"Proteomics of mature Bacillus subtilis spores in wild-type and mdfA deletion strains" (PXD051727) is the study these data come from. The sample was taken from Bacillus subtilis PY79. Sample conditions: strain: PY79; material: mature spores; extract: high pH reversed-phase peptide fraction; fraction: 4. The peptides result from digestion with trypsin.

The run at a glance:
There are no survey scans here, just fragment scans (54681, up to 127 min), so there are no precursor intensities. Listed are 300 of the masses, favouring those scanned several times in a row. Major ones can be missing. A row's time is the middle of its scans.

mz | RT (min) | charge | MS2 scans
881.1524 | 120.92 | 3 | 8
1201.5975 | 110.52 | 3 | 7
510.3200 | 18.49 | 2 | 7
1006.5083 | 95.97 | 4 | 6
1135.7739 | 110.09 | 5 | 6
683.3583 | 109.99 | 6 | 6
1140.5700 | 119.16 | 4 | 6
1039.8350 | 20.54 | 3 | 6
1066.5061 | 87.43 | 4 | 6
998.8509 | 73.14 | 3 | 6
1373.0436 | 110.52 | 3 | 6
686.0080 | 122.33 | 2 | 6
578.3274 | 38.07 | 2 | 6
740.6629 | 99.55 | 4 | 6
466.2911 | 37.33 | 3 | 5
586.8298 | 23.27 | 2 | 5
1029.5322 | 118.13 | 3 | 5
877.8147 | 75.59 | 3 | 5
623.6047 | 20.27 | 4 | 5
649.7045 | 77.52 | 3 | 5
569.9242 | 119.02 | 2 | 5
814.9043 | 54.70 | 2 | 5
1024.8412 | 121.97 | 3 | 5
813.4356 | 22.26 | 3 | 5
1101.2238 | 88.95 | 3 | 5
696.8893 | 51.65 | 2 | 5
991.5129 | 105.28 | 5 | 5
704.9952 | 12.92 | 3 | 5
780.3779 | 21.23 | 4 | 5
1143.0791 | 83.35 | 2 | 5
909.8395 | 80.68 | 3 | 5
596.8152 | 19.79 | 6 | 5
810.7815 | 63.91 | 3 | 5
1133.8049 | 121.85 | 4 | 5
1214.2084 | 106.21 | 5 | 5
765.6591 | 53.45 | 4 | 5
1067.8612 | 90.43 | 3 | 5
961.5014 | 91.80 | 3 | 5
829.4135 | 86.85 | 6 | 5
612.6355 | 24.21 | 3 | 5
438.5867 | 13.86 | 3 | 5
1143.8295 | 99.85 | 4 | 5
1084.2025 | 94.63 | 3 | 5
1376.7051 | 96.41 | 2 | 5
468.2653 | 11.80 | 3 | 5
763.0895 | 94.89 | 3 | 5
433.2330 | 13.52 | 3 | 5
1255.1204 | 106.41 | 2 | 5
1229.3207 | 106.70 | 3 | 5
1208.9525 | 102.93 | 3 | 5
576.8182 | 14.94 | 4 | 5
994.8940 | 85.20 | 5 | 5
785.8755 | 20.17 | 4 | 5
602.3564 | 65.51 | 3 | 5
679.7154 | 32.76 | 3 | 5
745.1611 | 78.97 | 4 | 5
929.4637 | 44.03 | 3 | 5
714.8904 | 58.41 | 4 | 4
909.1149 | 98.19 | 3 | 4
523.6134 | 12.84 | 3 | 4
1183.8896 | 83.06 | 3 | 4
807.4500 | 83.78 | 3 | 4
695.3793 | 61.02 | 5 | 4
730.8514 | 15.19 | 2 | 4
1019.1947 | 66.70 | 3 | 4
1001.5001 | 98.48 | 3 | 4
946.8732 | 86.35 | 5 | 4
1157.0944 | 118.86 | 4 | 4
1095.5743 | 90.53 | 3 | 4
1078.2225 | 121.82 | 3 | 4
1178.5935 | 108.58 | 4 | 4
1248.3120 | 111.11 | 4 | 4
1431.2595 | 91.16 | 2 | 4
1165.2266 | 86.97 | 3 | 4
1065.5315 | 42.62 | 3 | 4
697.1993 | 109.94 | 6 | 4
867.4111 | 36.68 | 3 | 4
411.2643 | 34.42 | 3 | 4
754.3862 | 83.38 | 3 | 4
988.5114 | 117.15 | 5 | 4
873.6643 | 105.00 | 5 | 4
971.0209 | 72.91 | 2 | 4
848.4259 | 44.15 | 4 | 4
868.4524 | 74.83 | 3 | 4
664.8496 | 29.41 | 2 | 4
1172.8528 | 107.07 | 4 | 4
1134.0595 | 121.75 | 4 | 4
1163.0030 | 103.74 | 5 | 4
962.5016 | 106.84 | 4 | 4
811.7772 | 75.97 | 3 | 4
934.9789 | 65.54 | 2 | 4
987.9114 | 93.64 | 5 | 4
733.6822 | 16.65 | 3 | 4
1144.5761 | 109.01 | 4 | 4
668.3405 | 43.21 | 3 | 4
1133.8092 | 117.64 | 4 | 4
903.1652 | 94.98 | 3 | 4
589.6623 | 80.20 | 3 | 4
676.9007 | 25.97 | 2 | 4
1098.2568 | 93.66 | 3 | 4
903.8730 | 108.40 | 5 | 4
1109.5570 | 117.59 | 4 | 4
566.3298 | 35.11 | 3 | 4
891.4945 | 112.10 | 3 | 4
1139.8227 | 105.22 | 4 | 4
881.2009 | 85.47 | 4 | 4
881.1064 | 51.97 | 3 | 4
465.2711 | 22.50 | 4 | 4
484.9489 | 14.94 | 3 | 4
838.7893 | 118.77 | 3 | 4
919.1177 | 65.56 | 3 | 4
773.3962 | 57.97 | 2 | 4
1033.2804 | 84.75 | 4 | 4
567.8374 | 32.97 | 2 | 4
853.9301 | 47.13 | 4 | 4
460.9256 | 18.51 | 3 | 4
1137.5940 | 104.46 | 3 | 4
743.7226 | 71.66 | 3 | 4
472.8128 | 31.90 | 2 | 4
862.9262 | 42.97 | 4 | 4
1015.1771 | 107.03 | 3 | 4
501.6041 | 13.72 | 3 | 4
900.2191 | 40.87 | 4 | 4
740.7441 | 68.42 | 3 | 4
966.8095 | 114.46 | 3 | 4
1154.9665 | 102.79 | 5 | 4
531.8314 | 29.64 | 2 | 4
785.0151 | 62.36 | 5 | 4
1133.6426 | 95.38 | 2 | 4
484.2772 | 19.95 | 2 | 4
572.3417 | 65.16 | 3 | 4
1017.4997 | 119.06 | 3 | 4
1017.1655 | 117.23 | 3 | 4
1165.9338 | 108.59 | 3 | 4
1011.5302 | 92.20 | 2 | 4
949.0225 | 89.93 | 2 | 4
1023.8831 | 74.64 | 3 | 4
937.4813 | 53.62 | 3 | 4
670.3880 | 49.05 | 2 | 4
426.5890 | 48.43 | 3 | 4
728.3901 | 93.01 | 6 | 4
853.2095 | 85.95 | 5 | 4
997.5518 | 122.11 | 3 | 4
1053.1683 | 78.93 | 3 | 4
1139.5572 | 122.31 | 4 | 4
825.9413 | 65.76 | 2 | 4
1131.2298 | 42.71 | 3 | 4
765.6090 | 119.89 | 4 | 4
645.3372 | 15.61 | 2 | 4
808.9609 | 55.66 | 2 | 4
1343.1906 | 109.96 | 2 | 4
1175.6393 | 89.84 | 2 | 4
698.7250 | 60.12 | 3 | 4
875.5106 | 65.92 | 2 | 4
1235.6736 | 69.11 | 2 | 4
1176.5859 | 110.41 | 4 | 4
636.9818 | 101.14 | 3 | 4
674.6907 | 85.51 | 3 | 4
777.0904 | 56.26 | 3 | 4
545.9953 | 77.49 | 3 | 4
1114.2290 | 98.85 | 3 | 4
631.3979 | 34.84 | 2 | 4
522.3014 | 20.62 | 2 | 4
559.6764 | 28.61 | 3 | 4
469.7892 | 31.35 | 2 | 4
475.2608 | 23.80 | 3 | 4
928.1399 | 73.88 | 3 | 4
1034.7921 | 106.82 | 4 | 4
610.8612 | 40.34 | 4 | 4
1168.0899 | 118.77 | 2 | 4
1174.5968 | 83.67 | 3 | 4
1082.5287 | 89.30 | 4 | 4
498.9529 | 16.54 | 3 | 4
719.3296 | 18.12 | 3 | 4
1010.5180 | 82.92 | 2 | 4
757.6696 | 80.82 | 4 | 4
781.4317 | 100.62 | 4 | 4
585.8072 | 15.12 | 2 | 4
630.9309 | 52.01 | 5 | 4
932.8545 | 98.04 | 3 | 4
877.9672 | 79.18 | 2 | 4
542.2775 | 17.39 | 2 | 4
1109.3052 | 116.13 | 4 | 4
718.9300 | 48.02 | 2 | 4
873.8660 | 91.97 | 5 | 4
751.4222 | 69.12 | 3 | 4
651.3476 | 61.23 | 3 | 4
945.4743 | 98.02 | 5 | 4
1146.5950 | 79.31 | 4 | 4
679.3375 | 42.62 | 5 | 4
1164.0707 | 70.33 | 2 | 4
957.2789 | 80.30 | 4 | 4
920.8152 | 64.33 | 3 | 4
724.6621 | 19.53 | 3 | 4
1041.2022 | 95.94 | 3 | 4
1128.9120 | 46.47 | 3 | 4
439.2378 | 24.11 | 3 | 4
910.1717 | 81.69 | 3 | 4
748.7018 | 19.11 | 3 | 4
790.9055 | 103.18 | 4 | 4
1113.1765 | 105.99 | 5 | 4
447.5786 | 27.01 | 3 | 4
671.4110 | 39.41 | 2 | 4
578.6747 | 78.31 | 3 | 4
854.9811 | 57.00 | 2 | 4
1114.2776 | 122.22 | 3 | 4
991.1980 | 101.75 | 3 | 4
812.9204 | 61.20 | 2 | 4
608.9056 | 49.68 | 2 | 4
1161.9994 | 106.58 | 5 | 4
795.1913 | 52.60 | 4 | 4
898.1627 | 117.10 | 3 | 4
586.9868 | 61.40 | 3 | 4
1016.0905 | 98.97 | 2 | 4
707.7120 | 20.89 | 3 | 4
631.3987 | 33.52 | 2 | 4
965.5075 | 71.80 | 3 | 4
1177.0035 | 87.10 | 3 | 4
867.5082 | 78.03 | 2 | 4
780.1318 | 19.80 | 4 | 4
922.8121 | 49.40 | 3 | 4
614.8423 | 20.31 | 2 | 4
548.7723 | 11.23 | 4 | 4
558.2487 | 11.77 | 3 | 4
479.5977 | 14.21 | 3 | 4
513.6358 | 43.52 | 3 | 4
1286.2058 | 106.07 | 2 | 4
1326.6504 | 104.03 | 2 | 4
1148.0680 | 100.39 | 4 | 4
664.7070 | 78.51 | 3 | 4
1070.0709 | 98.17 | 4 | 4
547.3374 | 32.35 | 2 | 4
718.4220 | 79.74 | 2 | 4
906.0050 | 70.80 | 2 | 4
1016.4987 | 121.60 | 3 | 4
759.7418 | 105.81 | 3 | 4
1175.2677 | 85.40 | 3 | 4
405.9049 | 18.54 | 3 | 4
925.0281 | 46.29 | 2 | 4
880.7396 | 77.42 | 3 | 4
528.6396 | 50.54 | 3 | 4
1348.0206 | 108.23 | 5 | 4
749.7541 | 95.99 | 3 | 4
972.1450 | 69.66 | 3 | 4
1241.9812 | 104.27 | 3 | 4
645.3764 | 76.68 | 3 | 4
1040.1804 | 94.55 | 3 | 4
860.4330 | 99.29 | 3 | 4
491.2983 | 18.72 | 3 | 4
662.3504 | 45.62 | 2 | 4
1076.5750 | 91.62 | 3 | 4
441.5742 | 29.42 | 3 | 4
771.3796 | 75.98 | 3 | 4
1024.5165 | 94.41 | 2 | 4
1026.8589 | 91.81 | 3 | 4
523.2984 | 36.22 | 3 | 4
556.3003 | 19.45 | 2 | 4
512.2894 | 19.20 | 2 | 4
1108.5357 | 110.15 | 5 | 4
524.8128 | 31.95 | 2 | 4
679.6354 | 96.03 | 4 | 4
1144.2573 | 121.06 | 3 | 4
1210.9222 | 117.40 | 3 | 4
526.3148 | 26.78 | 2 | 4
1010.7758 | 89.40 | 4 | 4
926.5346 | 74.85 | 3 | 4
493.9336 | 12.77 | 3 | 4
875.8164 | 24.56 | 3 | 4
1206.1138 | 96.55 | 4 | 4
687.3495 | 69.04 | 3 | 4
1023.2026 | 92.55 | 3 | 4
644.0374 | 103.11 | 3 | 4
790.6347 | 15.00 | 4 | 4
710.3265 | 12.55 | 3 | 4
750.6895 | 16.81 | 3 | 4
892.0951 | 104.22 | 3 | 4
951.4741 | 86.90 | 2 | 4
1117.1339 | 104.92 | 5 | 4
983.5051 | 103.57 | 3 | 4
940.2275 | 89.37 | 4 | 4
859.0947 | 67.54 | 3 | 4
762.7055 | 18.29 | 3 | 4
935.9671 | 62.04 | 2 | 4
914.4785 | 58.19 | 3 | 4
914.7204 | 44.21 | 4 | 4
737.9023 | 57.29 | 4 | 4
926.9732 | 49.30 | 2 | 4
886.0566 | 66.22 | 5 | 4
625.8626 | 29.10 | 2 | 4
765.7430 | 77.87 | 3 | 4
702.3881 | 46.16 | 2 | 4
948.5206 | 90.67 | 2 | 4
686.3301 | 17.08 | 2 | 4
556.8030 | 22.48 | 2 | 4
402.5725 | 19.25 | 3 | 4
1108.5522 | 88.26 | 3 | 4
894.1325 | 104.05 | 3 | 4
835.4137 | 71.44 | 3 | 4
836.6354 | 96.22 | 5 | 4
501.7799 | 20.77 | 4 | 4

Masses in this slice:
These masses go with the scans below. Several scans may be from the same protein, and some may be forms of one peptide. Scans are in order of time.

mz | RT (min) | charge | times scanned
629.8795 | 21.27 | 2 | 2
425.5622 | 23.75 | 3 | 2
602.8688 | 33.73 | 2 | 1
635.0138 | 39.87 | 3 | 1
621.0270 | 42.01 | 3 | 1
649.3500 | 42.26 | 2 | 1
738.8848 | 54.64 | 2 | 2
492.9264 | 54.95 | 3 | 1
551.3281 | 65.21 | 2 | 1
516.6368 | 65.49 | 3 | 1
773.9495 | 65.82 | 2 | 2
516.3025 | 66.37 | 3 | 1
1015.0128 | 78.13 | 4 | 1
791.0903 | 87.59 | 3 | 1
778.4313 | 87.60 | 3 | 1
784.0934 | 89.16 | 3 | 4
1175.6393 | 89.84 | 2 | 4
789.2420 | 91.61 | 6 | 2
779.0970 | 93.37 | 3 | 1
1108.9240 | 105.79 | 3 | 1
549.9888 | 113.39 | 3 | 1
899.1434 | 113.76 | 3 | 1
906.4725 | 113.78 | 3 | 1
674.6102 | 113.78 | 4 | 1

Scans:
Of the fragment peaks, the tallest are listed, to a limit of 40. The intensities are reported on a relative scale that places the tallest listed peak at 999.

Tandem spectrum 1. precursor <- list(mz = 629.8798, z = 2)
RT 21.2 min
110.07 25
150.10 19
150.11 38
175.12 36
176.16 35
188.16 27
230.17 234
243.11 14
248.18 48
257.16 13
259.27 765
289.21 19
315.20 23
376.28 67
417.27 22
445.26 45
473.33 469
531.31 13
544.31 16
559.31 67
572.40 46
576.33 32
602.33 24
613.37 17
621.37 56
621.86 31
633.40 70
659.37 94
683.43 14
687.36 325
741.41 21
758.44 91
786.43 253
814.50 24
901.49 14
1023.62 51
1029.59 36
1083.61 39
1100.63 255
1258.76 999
Possible identities:
1. (tmt)-SQNQVPK(tmt) (99%)
Matched peaks: 1258.76 is parent; 473.33 is y2; 687.36 is b4; 786.43 is b5; 230.17 is tag ion; 659.37 is a4; 758.44 is a5; 376.28 is y1; 559.31 is b3; 621.37 is parent-NH3^2+; 572.40 is y3; 445.26 is b2; 814.50 is y5; 417.27 is a2; 289.21 is a1; 683.43 is y4-NH3; 531.31 is a3

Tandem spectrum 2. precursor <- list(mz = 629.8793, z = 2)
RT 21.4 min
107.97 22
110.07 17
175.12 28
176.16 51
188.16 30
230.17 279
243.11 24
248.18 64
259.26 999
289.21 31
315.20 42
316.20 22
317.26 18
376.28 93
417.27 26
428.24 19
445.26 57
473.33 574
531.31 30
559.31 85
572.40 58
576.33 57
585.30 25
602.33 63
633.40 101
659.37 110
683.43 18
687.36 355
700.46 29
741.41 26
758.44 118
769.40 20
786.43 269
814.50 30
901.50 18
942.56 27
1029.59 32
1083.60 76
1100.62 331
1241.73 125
The same precursor as scan 1 and at about the same time. Recurring here: that scan's b2, b3, b4, b5, y1, y2, y3 and y5.
Possible identities:
1. (tmt)-SQNQVPK(tmt) (99%)
Matched peaks: 473.33 is y2; 687.36 is b4; 230.17 is tag ion; 786.43 is b5; 758.44 is a5; 659.37 is a4; 376.28 is y1; 559.31 is b3; 572.40 is y3; 445.26 is b2; 289.21 is a1; 531.31 is a3; 814.50 is y5; 700.46 is y4; 942.56 is y6; 417.27 is a2; 769.40 is b5-NH3; 428.24 is b2-NH3; 683.43 is y4-NH3

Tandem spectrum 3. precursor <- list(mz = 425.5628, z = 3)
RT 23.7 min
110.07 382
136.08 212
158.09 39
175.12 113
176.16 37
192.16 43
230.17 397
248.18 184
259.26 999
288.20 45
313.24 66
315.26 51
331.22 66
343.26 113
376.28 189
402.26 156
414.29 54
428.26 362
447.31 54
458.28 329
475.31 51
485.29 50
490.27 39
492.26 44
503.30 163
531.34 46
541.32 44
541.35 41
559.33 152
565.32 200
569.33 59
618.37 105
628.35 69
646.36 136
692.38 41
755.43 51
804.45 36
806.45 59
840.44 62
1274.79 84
Possible identities:
1. (tmt)-LDTSHGM(ox)IR (99%)
Matched peaks: 230.17 is tag ion; 110.07 is H immonium; 428.26 is y4-CH4SO; 458.28 is b2; 565.32 is y5-CH4SO; 559.33 is b3; 646.36 is b4; 343.26 is b1; 175.12 is y1; 618.37 is a4; 628.35 is b4-H2O; 840.44 is b6; 315.26 is a1; 531.34 is a3; 288.20 is y2; 492.26 is y4; 541.32 is b3-H2O; 158.09 is y1-NH3

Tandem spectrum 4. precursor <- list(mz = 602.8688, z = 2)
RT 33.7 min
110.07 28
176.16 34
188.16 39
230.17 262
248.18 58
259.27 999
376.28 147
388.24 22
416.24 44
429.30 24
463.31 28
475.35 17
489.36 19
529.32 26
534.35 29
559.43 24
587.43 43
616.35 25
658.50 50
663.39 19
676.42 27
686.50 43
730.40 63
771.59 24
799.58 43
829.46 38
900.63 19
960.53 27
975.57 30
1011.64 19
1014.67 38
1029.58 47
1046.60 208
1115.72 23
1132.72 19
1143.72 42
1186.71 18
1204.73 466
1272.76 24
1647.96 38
Possible identities:
1. (tmt)-GELSNVK(tmt) (90%)
Matched peaks: 1204.73 is parent; 230.17 is tag ion; 376.28 is y1; 730.40 is b5; 416.24 is b2; 829.46 is b6; 676.42 is y4; 529.32 is b3; 616.35 is b4; 388.24 is a2; 475.35 is y2

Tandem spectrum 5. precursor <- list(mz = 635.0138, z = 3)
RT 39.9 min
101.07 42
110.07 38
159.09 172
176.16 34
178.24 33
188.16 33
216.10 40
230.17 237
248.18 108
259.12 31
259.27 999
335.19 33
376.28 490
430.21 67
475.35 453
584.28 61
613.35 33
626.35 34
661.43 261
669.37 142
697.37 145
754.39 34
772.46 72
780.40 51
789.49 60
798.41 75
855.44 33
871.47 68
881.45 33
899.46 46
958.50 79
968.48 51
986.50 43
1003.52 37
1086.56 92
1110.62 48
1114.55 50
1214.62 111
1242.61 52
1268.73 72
Possible identities:
1. TGDRPGITTSQQWVK(tmt) (99%)
Matched peaks: 376.28 is y1; 475.35 is y2; 661.43 is y3; 230.17 is tag ion; 159.09 is W immonium; 697.37 is b7; 669.37 is a7; 1214.62 is a12; 1086.56 is a11; 958.50 is a10; 798.41 is b8; 772.46 is y4-NH3; 871.47 is a9; 430.21 is b4; 584.28 is b6; 789.49 is y4; 1242.61 is b12; 968.48 is b10-H2O; 780.40 is b8-H2O; 1114.55 is b11; 899.46 is b9; 986.50 is b10; 101.07 is Q immonium; 216.10 is int(SQ); 881.45 is b9-H2O

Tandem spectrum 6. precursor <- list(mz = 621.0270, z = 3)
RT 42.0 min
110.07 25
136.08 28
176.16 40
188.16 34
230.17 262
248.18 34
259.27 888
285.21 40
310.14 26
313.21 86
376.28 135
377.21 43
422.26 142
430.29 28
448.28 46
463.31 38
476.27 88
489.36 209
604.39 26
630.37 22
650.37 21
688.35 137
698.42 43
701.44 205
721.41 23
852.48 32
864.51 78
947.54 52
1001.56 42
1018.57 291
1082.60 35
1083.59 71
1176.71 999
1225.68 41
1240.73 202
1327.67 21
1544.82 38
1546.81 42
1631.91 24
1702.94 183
Possible identities:
1. (tmt)-GYSLAYK(tmt)EDK(tmt) (90%)
Matched peaks: 230.17 is tag ion; 422.26 is a2; 376.28 is y1; 136.08 is Y immonium; 721.41 is b5; 650.37 is b4

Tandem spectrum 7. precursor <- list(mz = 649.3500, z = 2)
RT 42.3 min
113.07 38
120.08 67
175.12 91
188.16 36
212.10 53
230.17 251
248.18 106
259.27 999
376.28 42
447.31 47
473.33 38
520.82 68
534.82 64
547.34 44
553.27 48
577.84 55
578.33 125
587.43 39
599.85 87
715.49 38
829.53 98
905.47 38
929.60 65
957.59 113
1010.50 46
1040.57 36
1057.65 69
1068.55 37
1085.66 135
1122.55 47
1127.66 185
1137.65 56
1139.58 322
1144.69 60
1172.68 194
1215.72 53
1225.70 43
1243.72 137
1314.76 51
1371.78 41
Possible identities:
1. (tmt)-YC(cam)INSAALR selected as M+1 (40%)
Matched peaks: 230.17 is tag ion; 175.12 is y1; 553.27 is b2

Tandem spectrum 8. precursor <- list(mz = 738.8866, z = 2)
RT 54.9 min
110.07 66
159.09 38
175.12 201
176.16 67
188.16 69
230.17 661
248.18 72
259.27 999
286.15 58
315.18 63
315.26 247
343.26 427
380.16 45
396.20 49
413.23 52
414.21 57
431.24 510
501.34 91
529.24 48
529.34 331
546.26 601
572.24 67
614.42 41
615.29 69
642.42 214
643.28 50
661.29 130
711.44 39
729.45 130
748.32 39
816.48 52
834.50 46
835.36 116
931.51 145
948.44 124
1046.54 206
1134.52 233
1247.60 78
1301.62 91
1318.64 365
Possible identities:
1. (tmt)-LWLSSN(deam)DQQR (99%)
Matched peaks: 230.17 is tag ion; 546.26 is y4; 431.24 is y3; 343.26 is b1; 529.34 is b2; 315.26 is a1; 1134.52 is y9; 642.42 is b3; 1046.54 is b7; 175.12 is y1; 931.51 is b6; 729.45 is b4; 661.29 is y5; 948.44 is y8; 835.36 is y7; 501.34 is a2; 286.15 is y2-NH3; 414.21 is y3-NH3; 816.48 is b5; 413.23 is y3-H2O; 643.28 is y5-H2O; 529.24 is y4-NH3; 614.42 is a3; 711.44 is b4-H2O; 748.32 is y6; 159.09 is W immonium

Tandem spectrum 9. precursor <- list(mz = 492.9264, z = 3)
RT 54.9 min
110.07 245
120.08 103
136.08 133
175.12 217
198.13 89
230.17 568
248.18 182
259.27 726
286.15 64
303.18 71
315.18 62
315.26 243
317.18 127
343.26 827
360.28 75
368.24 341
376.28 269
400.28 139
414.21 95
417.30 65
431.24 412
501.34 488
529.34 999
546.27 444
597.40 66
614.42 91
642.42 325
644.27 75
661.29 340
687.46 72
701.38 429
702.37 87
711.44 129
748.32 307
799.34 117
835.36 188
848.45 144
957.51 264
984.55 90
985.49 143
Same neutral mass as scan 8, at another charge and at about the same time. Shared peaks include scan 8's b2, b3, y1, y3, y4, y5, y6 and y7.
Possible identities:
1. (tmt)-LWLSSN(deam)DQQR (99%)
Matched peaks: 529.34 is b2; 343.26 is b1; 230.17 is tag ion; 501.34 is a2; 546.27 is y4; 431.24 is y3; 661.29 is y5; 642.42 is b3; 748.32 is y6; 315.26 is a1; 175.12 is y1; 835.36 is y7; 711.44 is b4-H2O; 414.21 is y3-NH3; 614.42 is a3; 644.27 is y5-NH3; 303.18 is y2; 286.15 is y2-NH3

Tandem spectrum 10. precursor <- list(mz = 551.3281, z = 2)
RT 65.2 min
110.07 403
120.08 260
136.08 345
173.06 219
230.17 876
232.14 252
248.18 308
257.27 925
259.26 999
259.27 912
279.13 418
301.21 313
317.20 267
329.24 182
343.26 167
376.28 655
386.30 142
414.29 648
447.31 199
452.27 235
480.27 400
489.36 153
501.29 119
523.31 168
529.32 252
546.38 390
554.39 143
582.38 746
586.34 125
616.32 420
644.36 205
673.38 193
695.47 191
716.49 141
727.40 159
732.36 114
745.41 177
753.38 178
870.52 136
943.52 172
Possible identities:
1. (tmt)-LADILDGR (90%)
Matched peaks: 230.17 is tag ion; 414.29 is b2; 232.14 is y2; 529.32 is b3; 343.26 is b1; 386.30 is a2; 870.52 is b6

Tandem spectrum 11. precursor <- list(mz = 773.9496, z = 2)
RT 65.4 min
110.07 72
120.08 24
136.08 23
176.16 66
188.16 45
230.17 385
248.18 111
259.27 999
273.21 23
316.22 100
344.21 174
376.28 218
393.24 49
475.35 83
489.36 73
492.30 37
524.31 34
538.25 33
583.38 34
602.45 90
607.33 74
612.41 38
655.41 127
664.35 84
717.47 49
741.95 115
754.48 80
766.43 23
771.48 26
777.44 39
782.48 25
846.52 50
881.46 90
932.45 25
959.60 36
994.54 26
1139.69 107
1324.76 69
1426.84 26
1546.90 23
Possible identities:
1. (tmt)-NPM(ox)IEDILK(tmt) (99%)
Matched peaks: 230.17 is tag ion; 376.28 is y1; 344.21 is b1; 741.95 is parent-CH4SO^2+; 1139.69 is y8-CH4SO; 316.22 is a1; 881.46 is b6-CH4SO; 602.45 is y3; 489.36 is y2; 846.52 is y5; 717.47 is y4; 959.60 is y6; 524.31 is b3-CH4SO; 994.54 is b7-CH4SO; 766.43 is b5-CH4SO; 1546.90 is parent

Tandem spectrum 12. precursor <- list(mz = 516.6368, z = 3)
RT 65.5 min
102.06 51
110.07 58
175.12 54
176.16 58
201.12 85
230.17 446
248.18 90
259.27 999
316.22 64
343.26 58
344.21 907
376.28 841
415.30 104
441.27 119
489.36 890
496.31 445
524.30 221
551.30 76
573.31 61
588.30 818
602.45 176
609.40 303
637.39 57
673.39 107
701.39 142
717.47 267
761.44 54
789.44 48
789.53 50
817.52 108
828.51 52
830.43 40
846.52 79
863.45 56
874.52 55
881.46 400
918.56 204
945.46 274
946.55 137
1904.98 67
Possible identities:
1. (tmt)-NPM(ox)IEDILK(tmt) selected as M+1 (99%)
Matched peaks: 344.21 is b1; 489.36 is y2; 376.28 is y1; 588.30 is b3; 230.17 is tag ion; 881.46 is b6-CH4SO; 945.46 is b6; 717.47 is y4; 524.30 is b3-CH4SO; 602.45 is y3; 701.39 is b4; 441.27 is b2; 673.39 is a4; 846.52 is y5; 316.22 is a1; 637.39 is b4-CH4SO; 828.51 is y5-H2O; 102.06 is E immonium; 830.43 is b5

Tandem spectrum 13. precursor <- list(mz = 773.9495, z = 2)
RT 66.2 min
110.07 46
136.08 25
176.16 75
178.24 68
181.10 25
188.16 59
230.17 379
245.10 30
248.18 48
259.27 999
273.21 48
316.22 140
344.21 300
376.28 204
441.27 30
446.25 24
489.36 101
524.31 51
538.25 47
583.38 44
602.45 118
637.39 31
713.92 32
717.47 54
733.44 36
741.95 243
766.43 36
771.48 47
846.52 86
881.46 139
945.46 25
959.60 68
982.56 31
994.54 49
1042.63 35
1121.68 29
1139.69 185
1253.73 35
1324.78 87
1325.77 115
The same precursor as scan 11. The peaks in common include that scan's b1, y1, y2, y3, y4, y5 and y6.
Possible identities:
1. (tmt)-NPM(ox)IEDILK(tmt) (99%)
Matched peaks: 230.17 is tag ion; 344.21 is b1; 741.95 is parent-CH4SO^2+; 376.28 is y1; 1139.69 is y8-CH4SO; 316.22 is a1; 881.46 is b6-CH4SO; 602.45 is y3; 489.36 is y2; 846.52 is y5; 959.60 is y6; 717.47 is y4; 524.31 is b3-CH4SO; 994.54 is b7-CH4SO; 766.43 is b5-CH4SO; 1042.63 is y7-CH4SO; 637.39 is b4-CH4SO; 441.27 is b2; 945.46 is b6

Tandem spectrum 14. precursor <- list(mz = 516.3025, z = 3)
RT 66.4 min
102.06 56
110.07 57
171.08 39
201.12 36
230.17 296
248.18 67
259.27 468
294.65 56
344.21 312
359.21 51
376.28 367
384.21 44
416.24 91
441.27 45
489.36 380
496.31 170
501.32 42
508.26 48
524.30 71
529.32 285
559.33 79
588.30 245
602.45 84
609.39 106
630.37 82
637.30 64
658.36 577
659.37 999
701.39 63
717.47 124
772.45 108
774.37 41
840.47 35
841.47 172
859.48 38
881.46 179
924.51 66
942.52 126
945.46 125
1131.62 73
Same neutral mass as scan 11, in a different charge state. Recurring here: scan 11's b1, y1, y2, y3 and y4.
Possible identities:
1. (tmt)-NPM(ox)IEDILK(tmt) (99%)
Matched peaks: 489.36 is y2; 376.28 is y1; 344.21 is b1; 230.17 is tag ion; 588.30 is b3; 881.46 is b6-CH4SO; 945.46 is b6; 717.47 is y4; 602.45 is y3; 524.30 is b3-CH4SO; 701.39 is b4; 102.06 is E immonium; 441.27 is b2

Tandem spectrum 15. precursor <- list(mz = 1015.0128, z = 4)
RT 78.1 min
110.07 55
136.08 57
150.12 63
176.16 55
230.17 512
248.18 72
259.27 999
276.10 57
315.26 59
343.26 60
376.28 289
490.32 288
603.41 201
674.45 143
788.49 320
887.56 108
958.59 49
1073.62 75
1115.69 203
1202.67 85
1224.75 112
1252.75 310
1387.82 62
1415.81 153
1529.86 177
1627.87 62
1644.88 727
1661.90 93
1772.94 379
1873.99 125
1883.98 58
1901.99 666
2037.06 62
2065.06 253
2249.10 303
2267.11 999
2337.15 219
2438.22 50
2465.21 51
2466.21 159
Possible identities:
1. (tmt)-IASK(tmt)QEHYNDQEYSDAQM(ox)QLEDAVNALNK(tmt) selected as M+1 (98%)
Matched peaks: 2267.11 is b15; 1644.88 is b10; 1901.99 is b12; 230.17 is tag ion; 1772.94 is b11; 788.49 is y5; 1252.75 is b7; 2249.10 is b15-H2O; 376.28 is y1; 490.32 is y2; 2065.06 is b13; 1115.69 is b6; 603.41 is y3; 1529.86 is b9; 2466.21 is b17; 1415.81 is b8; 674.45 is y4; 1873.99 is a12; 1224.75 is a7; 887.56 is y6; 1202.67 is y9; 1073.62 is y8; 2037.06 is a13; 1387.82 is a8; 1627.87 is b10-NH3; 343.26 is b1; 315.26 is a1; 1883.98 is b12-H2O; 276.10 is int(QM(ox)); 136.08 is Y immonium; 110.07 is H immonium; 2438.22 is a17; 958.59 is y7

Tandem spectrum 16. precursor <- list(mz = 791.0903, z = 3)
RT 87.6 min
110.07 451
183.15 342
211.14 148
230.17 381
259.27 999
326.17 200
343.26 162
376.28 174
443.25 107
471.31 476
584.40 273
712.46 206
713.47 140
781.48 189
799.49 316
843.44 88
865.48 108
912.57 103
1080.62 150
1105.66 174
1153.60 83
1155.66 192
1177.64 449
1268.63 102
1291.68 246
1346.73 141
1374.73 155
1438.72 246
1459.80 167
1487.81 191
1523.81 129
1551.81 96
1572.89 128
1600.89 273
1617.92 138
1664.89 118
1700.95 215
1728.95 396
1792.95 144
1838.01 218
Possible identities:
1. (tmt)-LQLQSLQNNM(ox)ILQHPLDV with a sodium ion in place of a proton (+21.982 Da); the site is not settled (40%)
Matched peaks: 471.31 is b2; 110.07 is H immonium; 230.17 is tag ion; 799.49 is b5; 584.40 is b3; 712.46 is b4; 781.48 is b5-H2O; 343.26 is b1; 912.57 is b6; 843.44 is y7; 1153.60 is y10-CH4SO

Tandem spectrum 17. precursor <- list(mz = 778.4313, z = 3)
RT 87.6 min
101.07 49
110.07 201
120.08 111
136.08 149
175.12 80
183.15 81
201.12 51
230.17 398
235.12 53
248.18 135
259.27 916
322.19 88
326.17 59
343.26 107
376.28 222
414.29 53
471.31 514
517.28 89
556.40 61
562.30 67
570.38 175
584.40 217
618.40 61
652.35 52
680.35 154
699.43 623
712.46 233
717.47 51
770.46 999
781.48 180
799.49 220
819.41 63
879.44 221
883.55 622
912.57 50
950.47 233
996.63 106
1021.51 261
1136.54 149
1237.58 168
Possible identities:
1. (tmt)-LQLQSLQNNMILQHPLDV (90%)
Matched peaks: 471.31 is b2; 230.17 is tag ion; 712.46 is b4; 799.49 is b5; 584.40 is b3; 110.07 is H immonium; 781.48 is b5-H2O; 343.26 is b1; 562.30 is y5-H2O; 556.40 is a3; 326.17 is int(PLD); 912.57 is b6; 101.07 is Q immonium

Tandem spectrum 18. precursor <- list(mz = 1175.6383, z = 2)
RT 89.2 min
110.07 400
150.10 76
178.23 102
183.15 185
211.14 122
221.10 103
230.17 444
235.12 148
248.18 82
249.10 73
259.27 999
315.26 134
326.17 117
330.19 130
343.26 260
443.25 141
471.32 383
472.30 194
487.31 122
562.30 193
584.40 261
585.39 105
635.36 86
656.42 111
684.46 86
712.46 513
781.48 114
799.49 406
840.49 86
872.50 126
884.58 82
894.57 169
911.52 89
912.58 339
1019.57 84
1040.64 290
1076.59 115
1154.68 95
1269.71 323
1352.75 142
Relative to scan 17, this peptide measures about 16.99 Da heavier. Recurring here: scan 17's b1, b2, b3, b4, b5 and b6.
Possible identities:
1. (tmt)-LQLQSLQNN(deam)M(ox)ILQHPLDV (90%)
Matched peaks: 712.46 is b4; 230.17 is tag ion; 799.49 is b5; 110.07 is H immonium; 471.32 is b2; 912.58 is b6; 1269.71 is b9; 1040.64 is b7; 584.40 is b3; 343.26 is b1; 562.30 is y5-H2O; 183.15 is int(PL-CO); 894.57 is b6-H2O; 235.12 is int(HP); 1352.75 is b10-CH4SO; 443.25 is y4; 315.26 is a1; 211.14 is int(PL); 326.17 is int(PLD); 781.48 is b5-H2O; 1154.68 is b8; 684.46 is a4; 884.58 is a6

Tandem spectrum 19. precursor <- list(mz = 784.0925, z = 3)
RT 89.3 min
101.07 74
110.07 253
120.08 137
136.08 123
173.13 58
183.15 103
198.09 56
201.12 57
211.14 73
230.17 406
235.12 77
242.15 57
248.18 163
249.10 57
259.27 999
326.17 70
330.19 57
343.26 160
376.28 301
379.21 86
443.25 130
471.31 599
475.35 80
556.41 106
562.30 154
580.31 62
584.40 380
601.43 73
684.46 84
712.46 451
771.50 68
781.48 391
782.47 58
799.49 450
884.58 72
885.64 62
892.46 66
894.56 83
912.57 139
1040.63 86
Possible identities:
1. (tmt)-LQLQSLQN(deam)NM(ox)ILQHPLDV (40%)
2. (tmt)-LQLQSLQNN(deam)M(ox)ILQHPLDV (35%)
3. (tmt)-LQLQSLQNNM(ox)ILQ(deam)HPLDV (15%)
Matched peaks for the leading candidate: 471.31 is b2; 712.46 is b4; 799.49 is b5; 230.17 is tag ion; 781.48 is b5-H2O; 584.40 is b3; 110.07 is H immonium; 343.26 is b1; 562.30 is y5-H2O; 912.57 is b6; 443.25 is y4; 556.41 is a3; 183.15 is int(PL-CO); 1040.63 is b7; 379.21 is int(LQH); 684.46 is a4; 894.56 is b6-H2O; 235.12 is int(HP); 101.07 is Q immonium; 211.14 is int(PL); 884.58 is a6; 326.17 is int(PLD); 771.50 is a5; 580.31 is y5; 173.13 is int(SL-CO); 201.12 is int(SL); 242.15 is int(QL)

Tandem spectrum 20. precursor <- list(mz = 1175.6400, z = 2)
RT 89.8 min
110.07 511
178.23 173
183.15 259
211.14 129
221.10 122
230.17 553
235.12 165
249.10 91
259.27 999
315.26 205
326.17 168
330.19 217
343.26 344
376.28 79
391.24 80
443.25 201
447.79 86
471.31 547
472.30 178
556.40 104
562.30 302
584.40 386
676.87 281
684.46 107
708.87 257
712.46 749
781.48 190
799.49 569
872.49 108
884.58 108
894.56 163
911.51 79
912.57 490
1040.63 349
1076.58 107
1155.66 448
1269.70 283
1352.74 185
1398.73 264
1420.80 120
Same precursor as scan 18. A modification may sit on another residue here, which would move the fragments between the two sites. Recurring here: scan 18's b2, b3, b4, b5, b6, b7, b9 and y4.
Possible identities:
1. (tmt)-LQLQSLQN(deam)NM(ox)ILQHPLDV (95%)
Matched peaks: 712.46 is b4; 799.49 is b5; 230.17 is tag ion; 471.31 is b2; 110.07 is H immonium; 912.57 is b6; 1155.66 is b8; 584.40 is b3; 1040.63 is b7; 343.26 is b1; 562.30 is y5-H2O; 1269.70 is b9; 1398.73 is b10-H2O; 183.15 is int(PL-CO); 315.26 is a1; 443.25 is y4; 781.48 is b5-H2O; 1352.74 is b10-CH4SO; 326.17 is int(PLD); 235.12 is int(HP); 894.56 is b6-H2O; 211.14 is int(PL); 884.58 is a6; 684.46 is a4; 556.40 is a3

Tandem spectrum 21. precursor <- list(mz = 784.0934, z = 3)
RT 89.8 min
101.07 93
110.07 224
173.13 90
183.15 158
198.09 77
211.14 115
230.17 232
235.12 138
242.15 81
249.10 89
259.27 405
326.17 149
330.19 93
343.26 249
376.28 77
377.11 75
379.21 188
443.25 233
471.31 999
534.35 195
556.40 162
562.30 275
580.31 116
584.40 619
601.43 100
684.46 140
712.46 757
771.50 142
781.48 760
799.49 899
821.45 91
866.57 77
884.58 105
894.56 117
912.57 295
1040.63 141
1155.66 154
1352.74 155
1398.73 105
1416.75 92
The same neutral mass as scan 18, in a different charge state. A modification may sit on another residue here, which would move the fragments between the two sites. The peaks in common include scan 18's b1, b2, b3, b4, b5, b6, b7 and y4.
Possible identities:
1. (tmt)-LQLQSLQN(deam)NM(ox)ILQHPLDV (95%)
Matched peaks: 471.31 is b2; 799.49 is b5; 781.48 is b5-H2O; 712.46 is b4; 584.40 is b3; 912.57 is b6; 562.30 is y5-H2O; 343.26 is b1; 443.25 is y4; 230.17 is tag ion; 110.07 is H immonium; 379.21 is int(LQH); 556.40 is a3; 183.15 is int(PL-CO); 1352.74 is b10-CH4SO; 1155.66 is b8; 326.17 is int(PLD); 771.50 is a5; 1040.63 is b7; 684.46 is a4; 235.12 is int(HP); 894.56 is b6-H2O; 580.31 is y5; 211.14 is int(PL); 884.58 is a6; 1398.73 is b10-H2O; 101.07 is Q immonium; 1416.75 is b10; 821.45 is y7; 242.15 is int(QL); 377.11 is int(N(deam)NM(ox))

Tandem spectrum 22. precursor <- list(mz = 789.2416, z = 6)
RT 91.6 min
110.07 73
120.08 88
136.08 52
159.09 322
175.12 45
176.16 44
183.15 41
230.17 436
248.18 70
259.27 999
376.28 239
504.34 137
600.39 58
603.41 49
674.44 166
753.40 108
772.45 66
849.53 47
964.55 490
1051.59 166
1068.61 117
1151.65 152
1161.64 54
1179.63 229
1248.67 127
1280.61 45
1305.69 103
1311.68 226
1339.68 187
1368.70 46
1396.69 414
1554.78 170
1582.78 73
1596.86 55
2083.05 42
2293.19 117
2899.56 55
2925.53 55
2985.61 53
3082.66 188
Possible identities:
1. (tmt)-DK(tmt)FDSQC(cam)GWPSFTK(tmt)PIEEEVEEK(tmt)LDTSHGM(ox)IR selected as M+2 (90%)
Matched peaks: 964.55 is b4; 230.17 is tag ion; 1396.69 is b8; 159.09 is W immonium; 1179.63 is b6; 1311.68 is a7; 3082.66 is y23-CH4SO; 1339.68 is b7; 1554.78 is a9; 1051.59 is b5; 1151.65 is a6; 2293.19 is y18-CH4SO; 753.40 is y7-CH4SO; 120.08 is F immonium; 110.07 is H immonium; 1582.78 is b9; 600.39 is int(EK(tmt)L); 1596.86 is y12-CH4SO; 1161.64 is b6-H2O; 2985.61 is y22-CH4SO; 849.53 is b3; 1368.70 is a8; 175.12 is y1; 2083.05 is y16-CH4SO

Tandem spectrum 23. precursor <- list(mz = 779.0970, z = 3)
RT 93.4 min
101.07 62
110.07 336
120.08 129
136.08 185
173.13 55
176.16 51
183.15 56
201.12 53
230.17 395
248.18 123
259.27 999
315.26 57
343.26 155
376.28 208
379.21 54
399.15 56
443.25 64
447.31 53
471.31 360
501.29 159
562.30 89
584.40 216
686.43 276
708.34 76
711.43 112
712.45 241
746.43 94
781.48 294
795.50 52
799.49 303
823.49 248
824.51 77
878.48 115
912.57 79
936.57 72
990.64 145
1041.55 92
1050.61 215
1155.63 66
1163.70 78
Possible identities:
1. (tmt)-LQLQSLQN(deam)NMILQHPLDV selected as M+1 (35%)
2. (tmt)-LQLQSLQNN(deam)MILQHPLDV selected as M+1 (25%)
3. (tmt)-LQLQSLQNNMILQ(deam)HPLDV selected as M+1 (10%)
4. (tmt)-LQLQSLQNNMILQHPLDV selected as M+2 (10%)
Matched peaks for the leading candidate: 230.17 is tag ion; 471.31 is b2; 110.07 is H immonium; 799.49 is b5; 781.48 is b5-H2O; 712.45 is b4; 584.40 is b3; 343.26 is b1; 562.30 is y5-H2O; 912.57 is b6; 443.25 is y4; 101.07 is Q immonium; 315.26 is a1; 379.21 is int(LQH)

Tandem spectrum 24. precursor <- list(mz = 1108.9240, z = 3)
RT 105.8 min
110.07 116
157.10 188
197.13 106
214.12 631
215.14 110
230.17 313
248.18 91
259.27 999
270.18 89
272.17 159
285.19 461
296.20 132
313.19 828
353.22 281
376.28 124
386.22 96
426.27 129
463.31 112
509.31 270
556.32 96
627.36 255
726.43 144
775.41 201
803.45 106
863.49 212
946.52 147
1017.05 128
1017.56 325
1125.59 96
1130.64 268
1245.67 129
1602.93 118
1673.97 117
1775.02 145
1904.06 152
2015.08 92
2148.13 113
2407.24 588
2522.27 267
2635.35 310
Possible identities: unknown

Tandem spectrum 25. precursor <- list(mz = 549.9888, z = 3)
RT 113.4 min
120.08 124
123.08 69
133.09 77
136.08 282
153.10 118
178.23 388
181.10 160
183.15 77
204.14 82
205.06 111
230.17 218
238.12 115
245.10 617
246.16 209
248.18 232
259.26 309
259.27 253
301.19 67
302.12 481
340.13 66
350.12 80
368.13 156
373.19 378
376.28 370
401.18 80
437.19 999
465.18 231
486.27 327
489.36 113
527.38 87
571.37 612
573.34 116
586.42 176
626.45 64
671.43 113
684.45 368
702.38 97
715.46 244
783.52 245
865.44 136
Possible identities:
1. (tmt)-LIDIVYELVDAR (99%)
Matched peaks: 571.37 is b3; 684.45 is b4; 136.08 is Y immonium; 783.52 is b5; 230.17 is tag ion; 246.16 is y2; 181.10 is y3^2+; 865.44 is y7; 573.34 is y5; 702.38 is y6

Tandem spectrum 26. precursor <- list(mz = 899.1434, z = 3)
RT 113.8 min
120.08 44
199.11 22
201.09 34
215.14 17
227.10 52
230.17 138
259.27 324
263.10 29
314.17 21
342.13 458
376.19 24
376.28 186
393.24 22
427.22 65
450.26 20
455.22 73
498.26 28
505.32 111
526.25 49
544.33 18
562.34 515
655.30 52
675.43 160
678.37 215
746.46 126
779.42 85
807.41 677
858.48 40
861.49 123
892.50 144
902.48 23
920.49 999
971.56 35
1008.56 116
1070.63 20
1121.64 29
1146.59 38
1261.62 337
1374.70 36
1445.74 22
Possible identities:
1. (tmt)-YGLDEIPEDIAELFDAIGEK(tmt) (99%)
Matched peaks: 920.49 is b6; 807.41 is b5; 562.34 is y3; 342.13 is int(PED); 1261.62 is b9; 678.37 is b4; 376.28 is y1; 675.43 is y4; 892.50 is a6; 230.17 is tag ion; 746.46 is y5; 861.49 is y6; 1008.56 is y7; 505.32 is y2; 779.42 is a5; 455.22 is int(DEIP); 655.30 is int(PEDIAE); 227.10 is int(PE); 526.25 is int(PEDIA); 120.08 is F immonium; 1146.59 is b8; 1374.70 is b10; 201.09 is int(AE); 1121.64 is y8; 263.10 is int(FD); 376.19 is int(LFD); 902.48 is b6-H2O; 1445.74 is b11; 393.24 is b1; 199.11 is int(PE-CO); 314.17 is int(IAE); 450.26 is b2; 544.33 is y3-H2O

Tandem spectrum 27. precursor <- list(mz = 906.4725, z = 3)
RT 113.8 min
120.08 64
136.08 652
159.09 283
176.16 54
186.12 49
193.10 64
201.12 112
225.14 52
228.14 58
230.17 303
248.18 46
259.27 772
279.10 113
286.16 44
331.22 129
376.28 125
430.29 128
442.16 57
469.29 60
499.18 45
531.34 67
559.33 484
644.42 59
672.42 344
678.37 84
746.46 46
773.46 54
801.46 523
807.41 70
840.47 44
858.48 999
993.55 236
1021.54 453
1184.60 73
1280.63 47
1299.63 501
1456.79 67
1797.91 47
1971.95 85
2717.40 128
Possible identities:
1. (tmt)-YGLDEIPEDIAELFDAIGEK(tmt) + a sodium ion in place of a proton (+21.982 Da) (site open) (40%)
Matched peaks: 136.08 is Y immonium; 230.17 is tag ion; 2717.40 is parent; 376.28 is y1; 1971.95 is b15; 678.37 is b4; 807.41 is b5; 1456.79 is y11; 120.08 is F immonium; 1797.91 is y14; 746.46 is y5

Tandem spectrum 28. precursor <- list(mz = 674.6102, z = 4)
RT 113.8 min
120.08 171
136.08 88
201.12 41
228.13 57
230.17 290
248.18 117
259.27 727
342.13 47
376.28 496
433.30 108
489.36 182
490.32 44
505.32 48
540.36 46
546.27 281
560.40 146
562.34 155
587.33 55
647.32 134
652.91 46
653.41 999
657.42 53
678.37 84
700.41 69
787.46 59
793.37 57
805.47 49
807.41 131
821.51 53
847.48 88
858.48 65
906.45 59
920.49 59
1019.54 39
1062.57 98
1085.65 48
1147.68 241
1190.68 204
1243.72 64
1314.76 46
Same neutral mass as scan 26, at another charge and at about the same time. Shared peaks include scan 26's b4, b5, b6, y1, y2 and y3.
Possible identities:
1. (tmt)-YGLDEIPEDIAELFDAIGEK(tmt) (90%)
Matched peaks: 376.28 is y1; 230.17 is tag ion; 120.08 is F immonium; 562.34 is y3; 807.41 is b5; 136.08 is Y immonium; 678.37 is b4; 920.49 is b6; 657.42 is y4-H2O; 505.32 is y2; 342.13 is int(PED)

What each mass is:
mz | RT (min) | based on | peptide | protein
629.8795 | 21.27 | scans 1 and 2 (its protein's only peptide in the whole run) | (tmt)-SQNQVPK(tmt) | nrdE (rests on one peptide)
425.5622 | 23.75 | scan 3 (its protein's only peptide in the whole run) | (tmt)-LDTSHGM(ox)IR | msrB (rests on one peptide)
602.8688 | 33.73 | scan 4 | (tmt)-GELSNVK(tmt) | xseA
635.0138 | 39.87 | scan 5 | TGDRPGITTSQQWVK(tmt) | rbgA
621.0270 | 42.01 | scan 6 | (tmt)-GYSLAYK(tmt)EDK(tmt) | xseA
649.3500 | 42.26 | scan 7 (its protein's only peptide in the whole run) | (tmt)-YC(cam)INSAALR selected as M+1 (only a guess) | msrB, if the peptide is right (rests on one peptide)
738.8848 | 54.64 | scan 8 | (tmt)-LWLSSN(deam)DQQR | ytzC
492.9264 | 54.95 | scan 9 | (tmt)-LWLSSN(deam)DQQR | ytzC
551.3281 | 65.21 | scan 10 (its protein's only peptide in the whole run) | (tmt)-LADILDGR | proB (rests on one peptide)
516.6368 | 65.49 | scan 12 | (tmt)-NPM(ox)IEDILK(tmt) selected as M+1 | rbgA
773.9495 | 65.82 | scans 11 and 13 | (tmt)-NPM(ox)IEDILK(tmt) | rbgA
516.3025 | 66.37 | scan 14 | (tmt)-NPM(ox)IEDILK(tmt) | rbgA
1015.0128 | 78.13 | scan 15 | (tmt)-IASK(tmt)QEHYNDQEYSDAQM(ox)QLEDAVNALNK(tmt) selected as M+1 | ytzC
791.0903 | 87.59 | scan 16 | (tmt)-LQLQSLQNNM(ox)ILQHPLDV plus a sodium ion in place of a proton (+21.982 Da), site not determined (only a guess) | ytzC, if the peptide is right
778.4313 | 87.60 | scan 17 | (tmt)-LQLQSLQNNMILQHPLDV | ytzC
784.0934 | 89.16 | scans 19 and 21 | (tmt)-LQLQSLQN(deam)NM(ox)ILQHPLDV | ytzC
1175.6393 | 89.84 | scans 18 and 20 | (tmt)-LQLQSLQN(deam)NM(ox)ILQHPLDV | ytzC
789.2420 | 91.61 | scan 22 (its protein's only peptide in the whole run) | (tmt)-DK(tmt)FDSQC(cam)GWPSFTK(tmt)PIEEEVEEK(tmt)LDTSHGM(ox)IR selected as M+2 | msrB (rests on one peptide)
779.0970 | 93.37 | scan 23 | (tmt)-LQLQSLQN(deam)NMILQHPLDV selected as M+1 (only a guess) | ytzC, if the peptide is right
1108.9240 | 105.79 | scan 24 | unknown | -
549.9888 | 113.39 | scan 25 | (tmt)-LIDIVYELVDAR | rbgA
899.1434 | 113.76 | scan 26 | (tmt)-YGLDEIPEDIAELFDAIGEK(tmt) | rbgA
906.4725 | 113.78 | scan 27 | (tmt)-YGLDEIPEDIAELFDAIGEK(tmt), carrying a sodium ion in place of a proton (+21.982 Da) at an undetermined site (only a guess) | rbgA, if the peptide is right
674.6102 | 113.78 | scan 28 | (tmt)-YGLDEIPEDIAELFDAIGEK(tmt) | rbgA

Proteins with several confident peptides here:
- Scans 3 and 22: 2 peptides of Peptide methionine sulfoxide reductase MsrB (msrB, P54155). These scans cover residues 56-87 of its 143 residues. Scan 7 may belong here too.
- Scans 4 and 6: 2 peptides of Exodeoxyribonuclease 7 large subunit (xseA, P54521). These scans cover residues 33-39 and 404-413 of its 448 residues.
- Scans 5, 11, 12, 13, 14, 25, 26 and 28: 4 peptides of Ribosome biogenesis GTPase A (rbgA, O31743). These scans cover residues 23-34, 41-49, 148-162 and 225-244 of its 282 residues. Scan 27 may belong here too.
- Scans 8, 9, 15, 17, 18, 19, 20 and 21: 3 peptides of Uncharacterized protein YtzC (ytzC, O32073). These scans cover residues 27-65 and 73-90 of its 90 residues. Scans 16 and 23 may belong here too.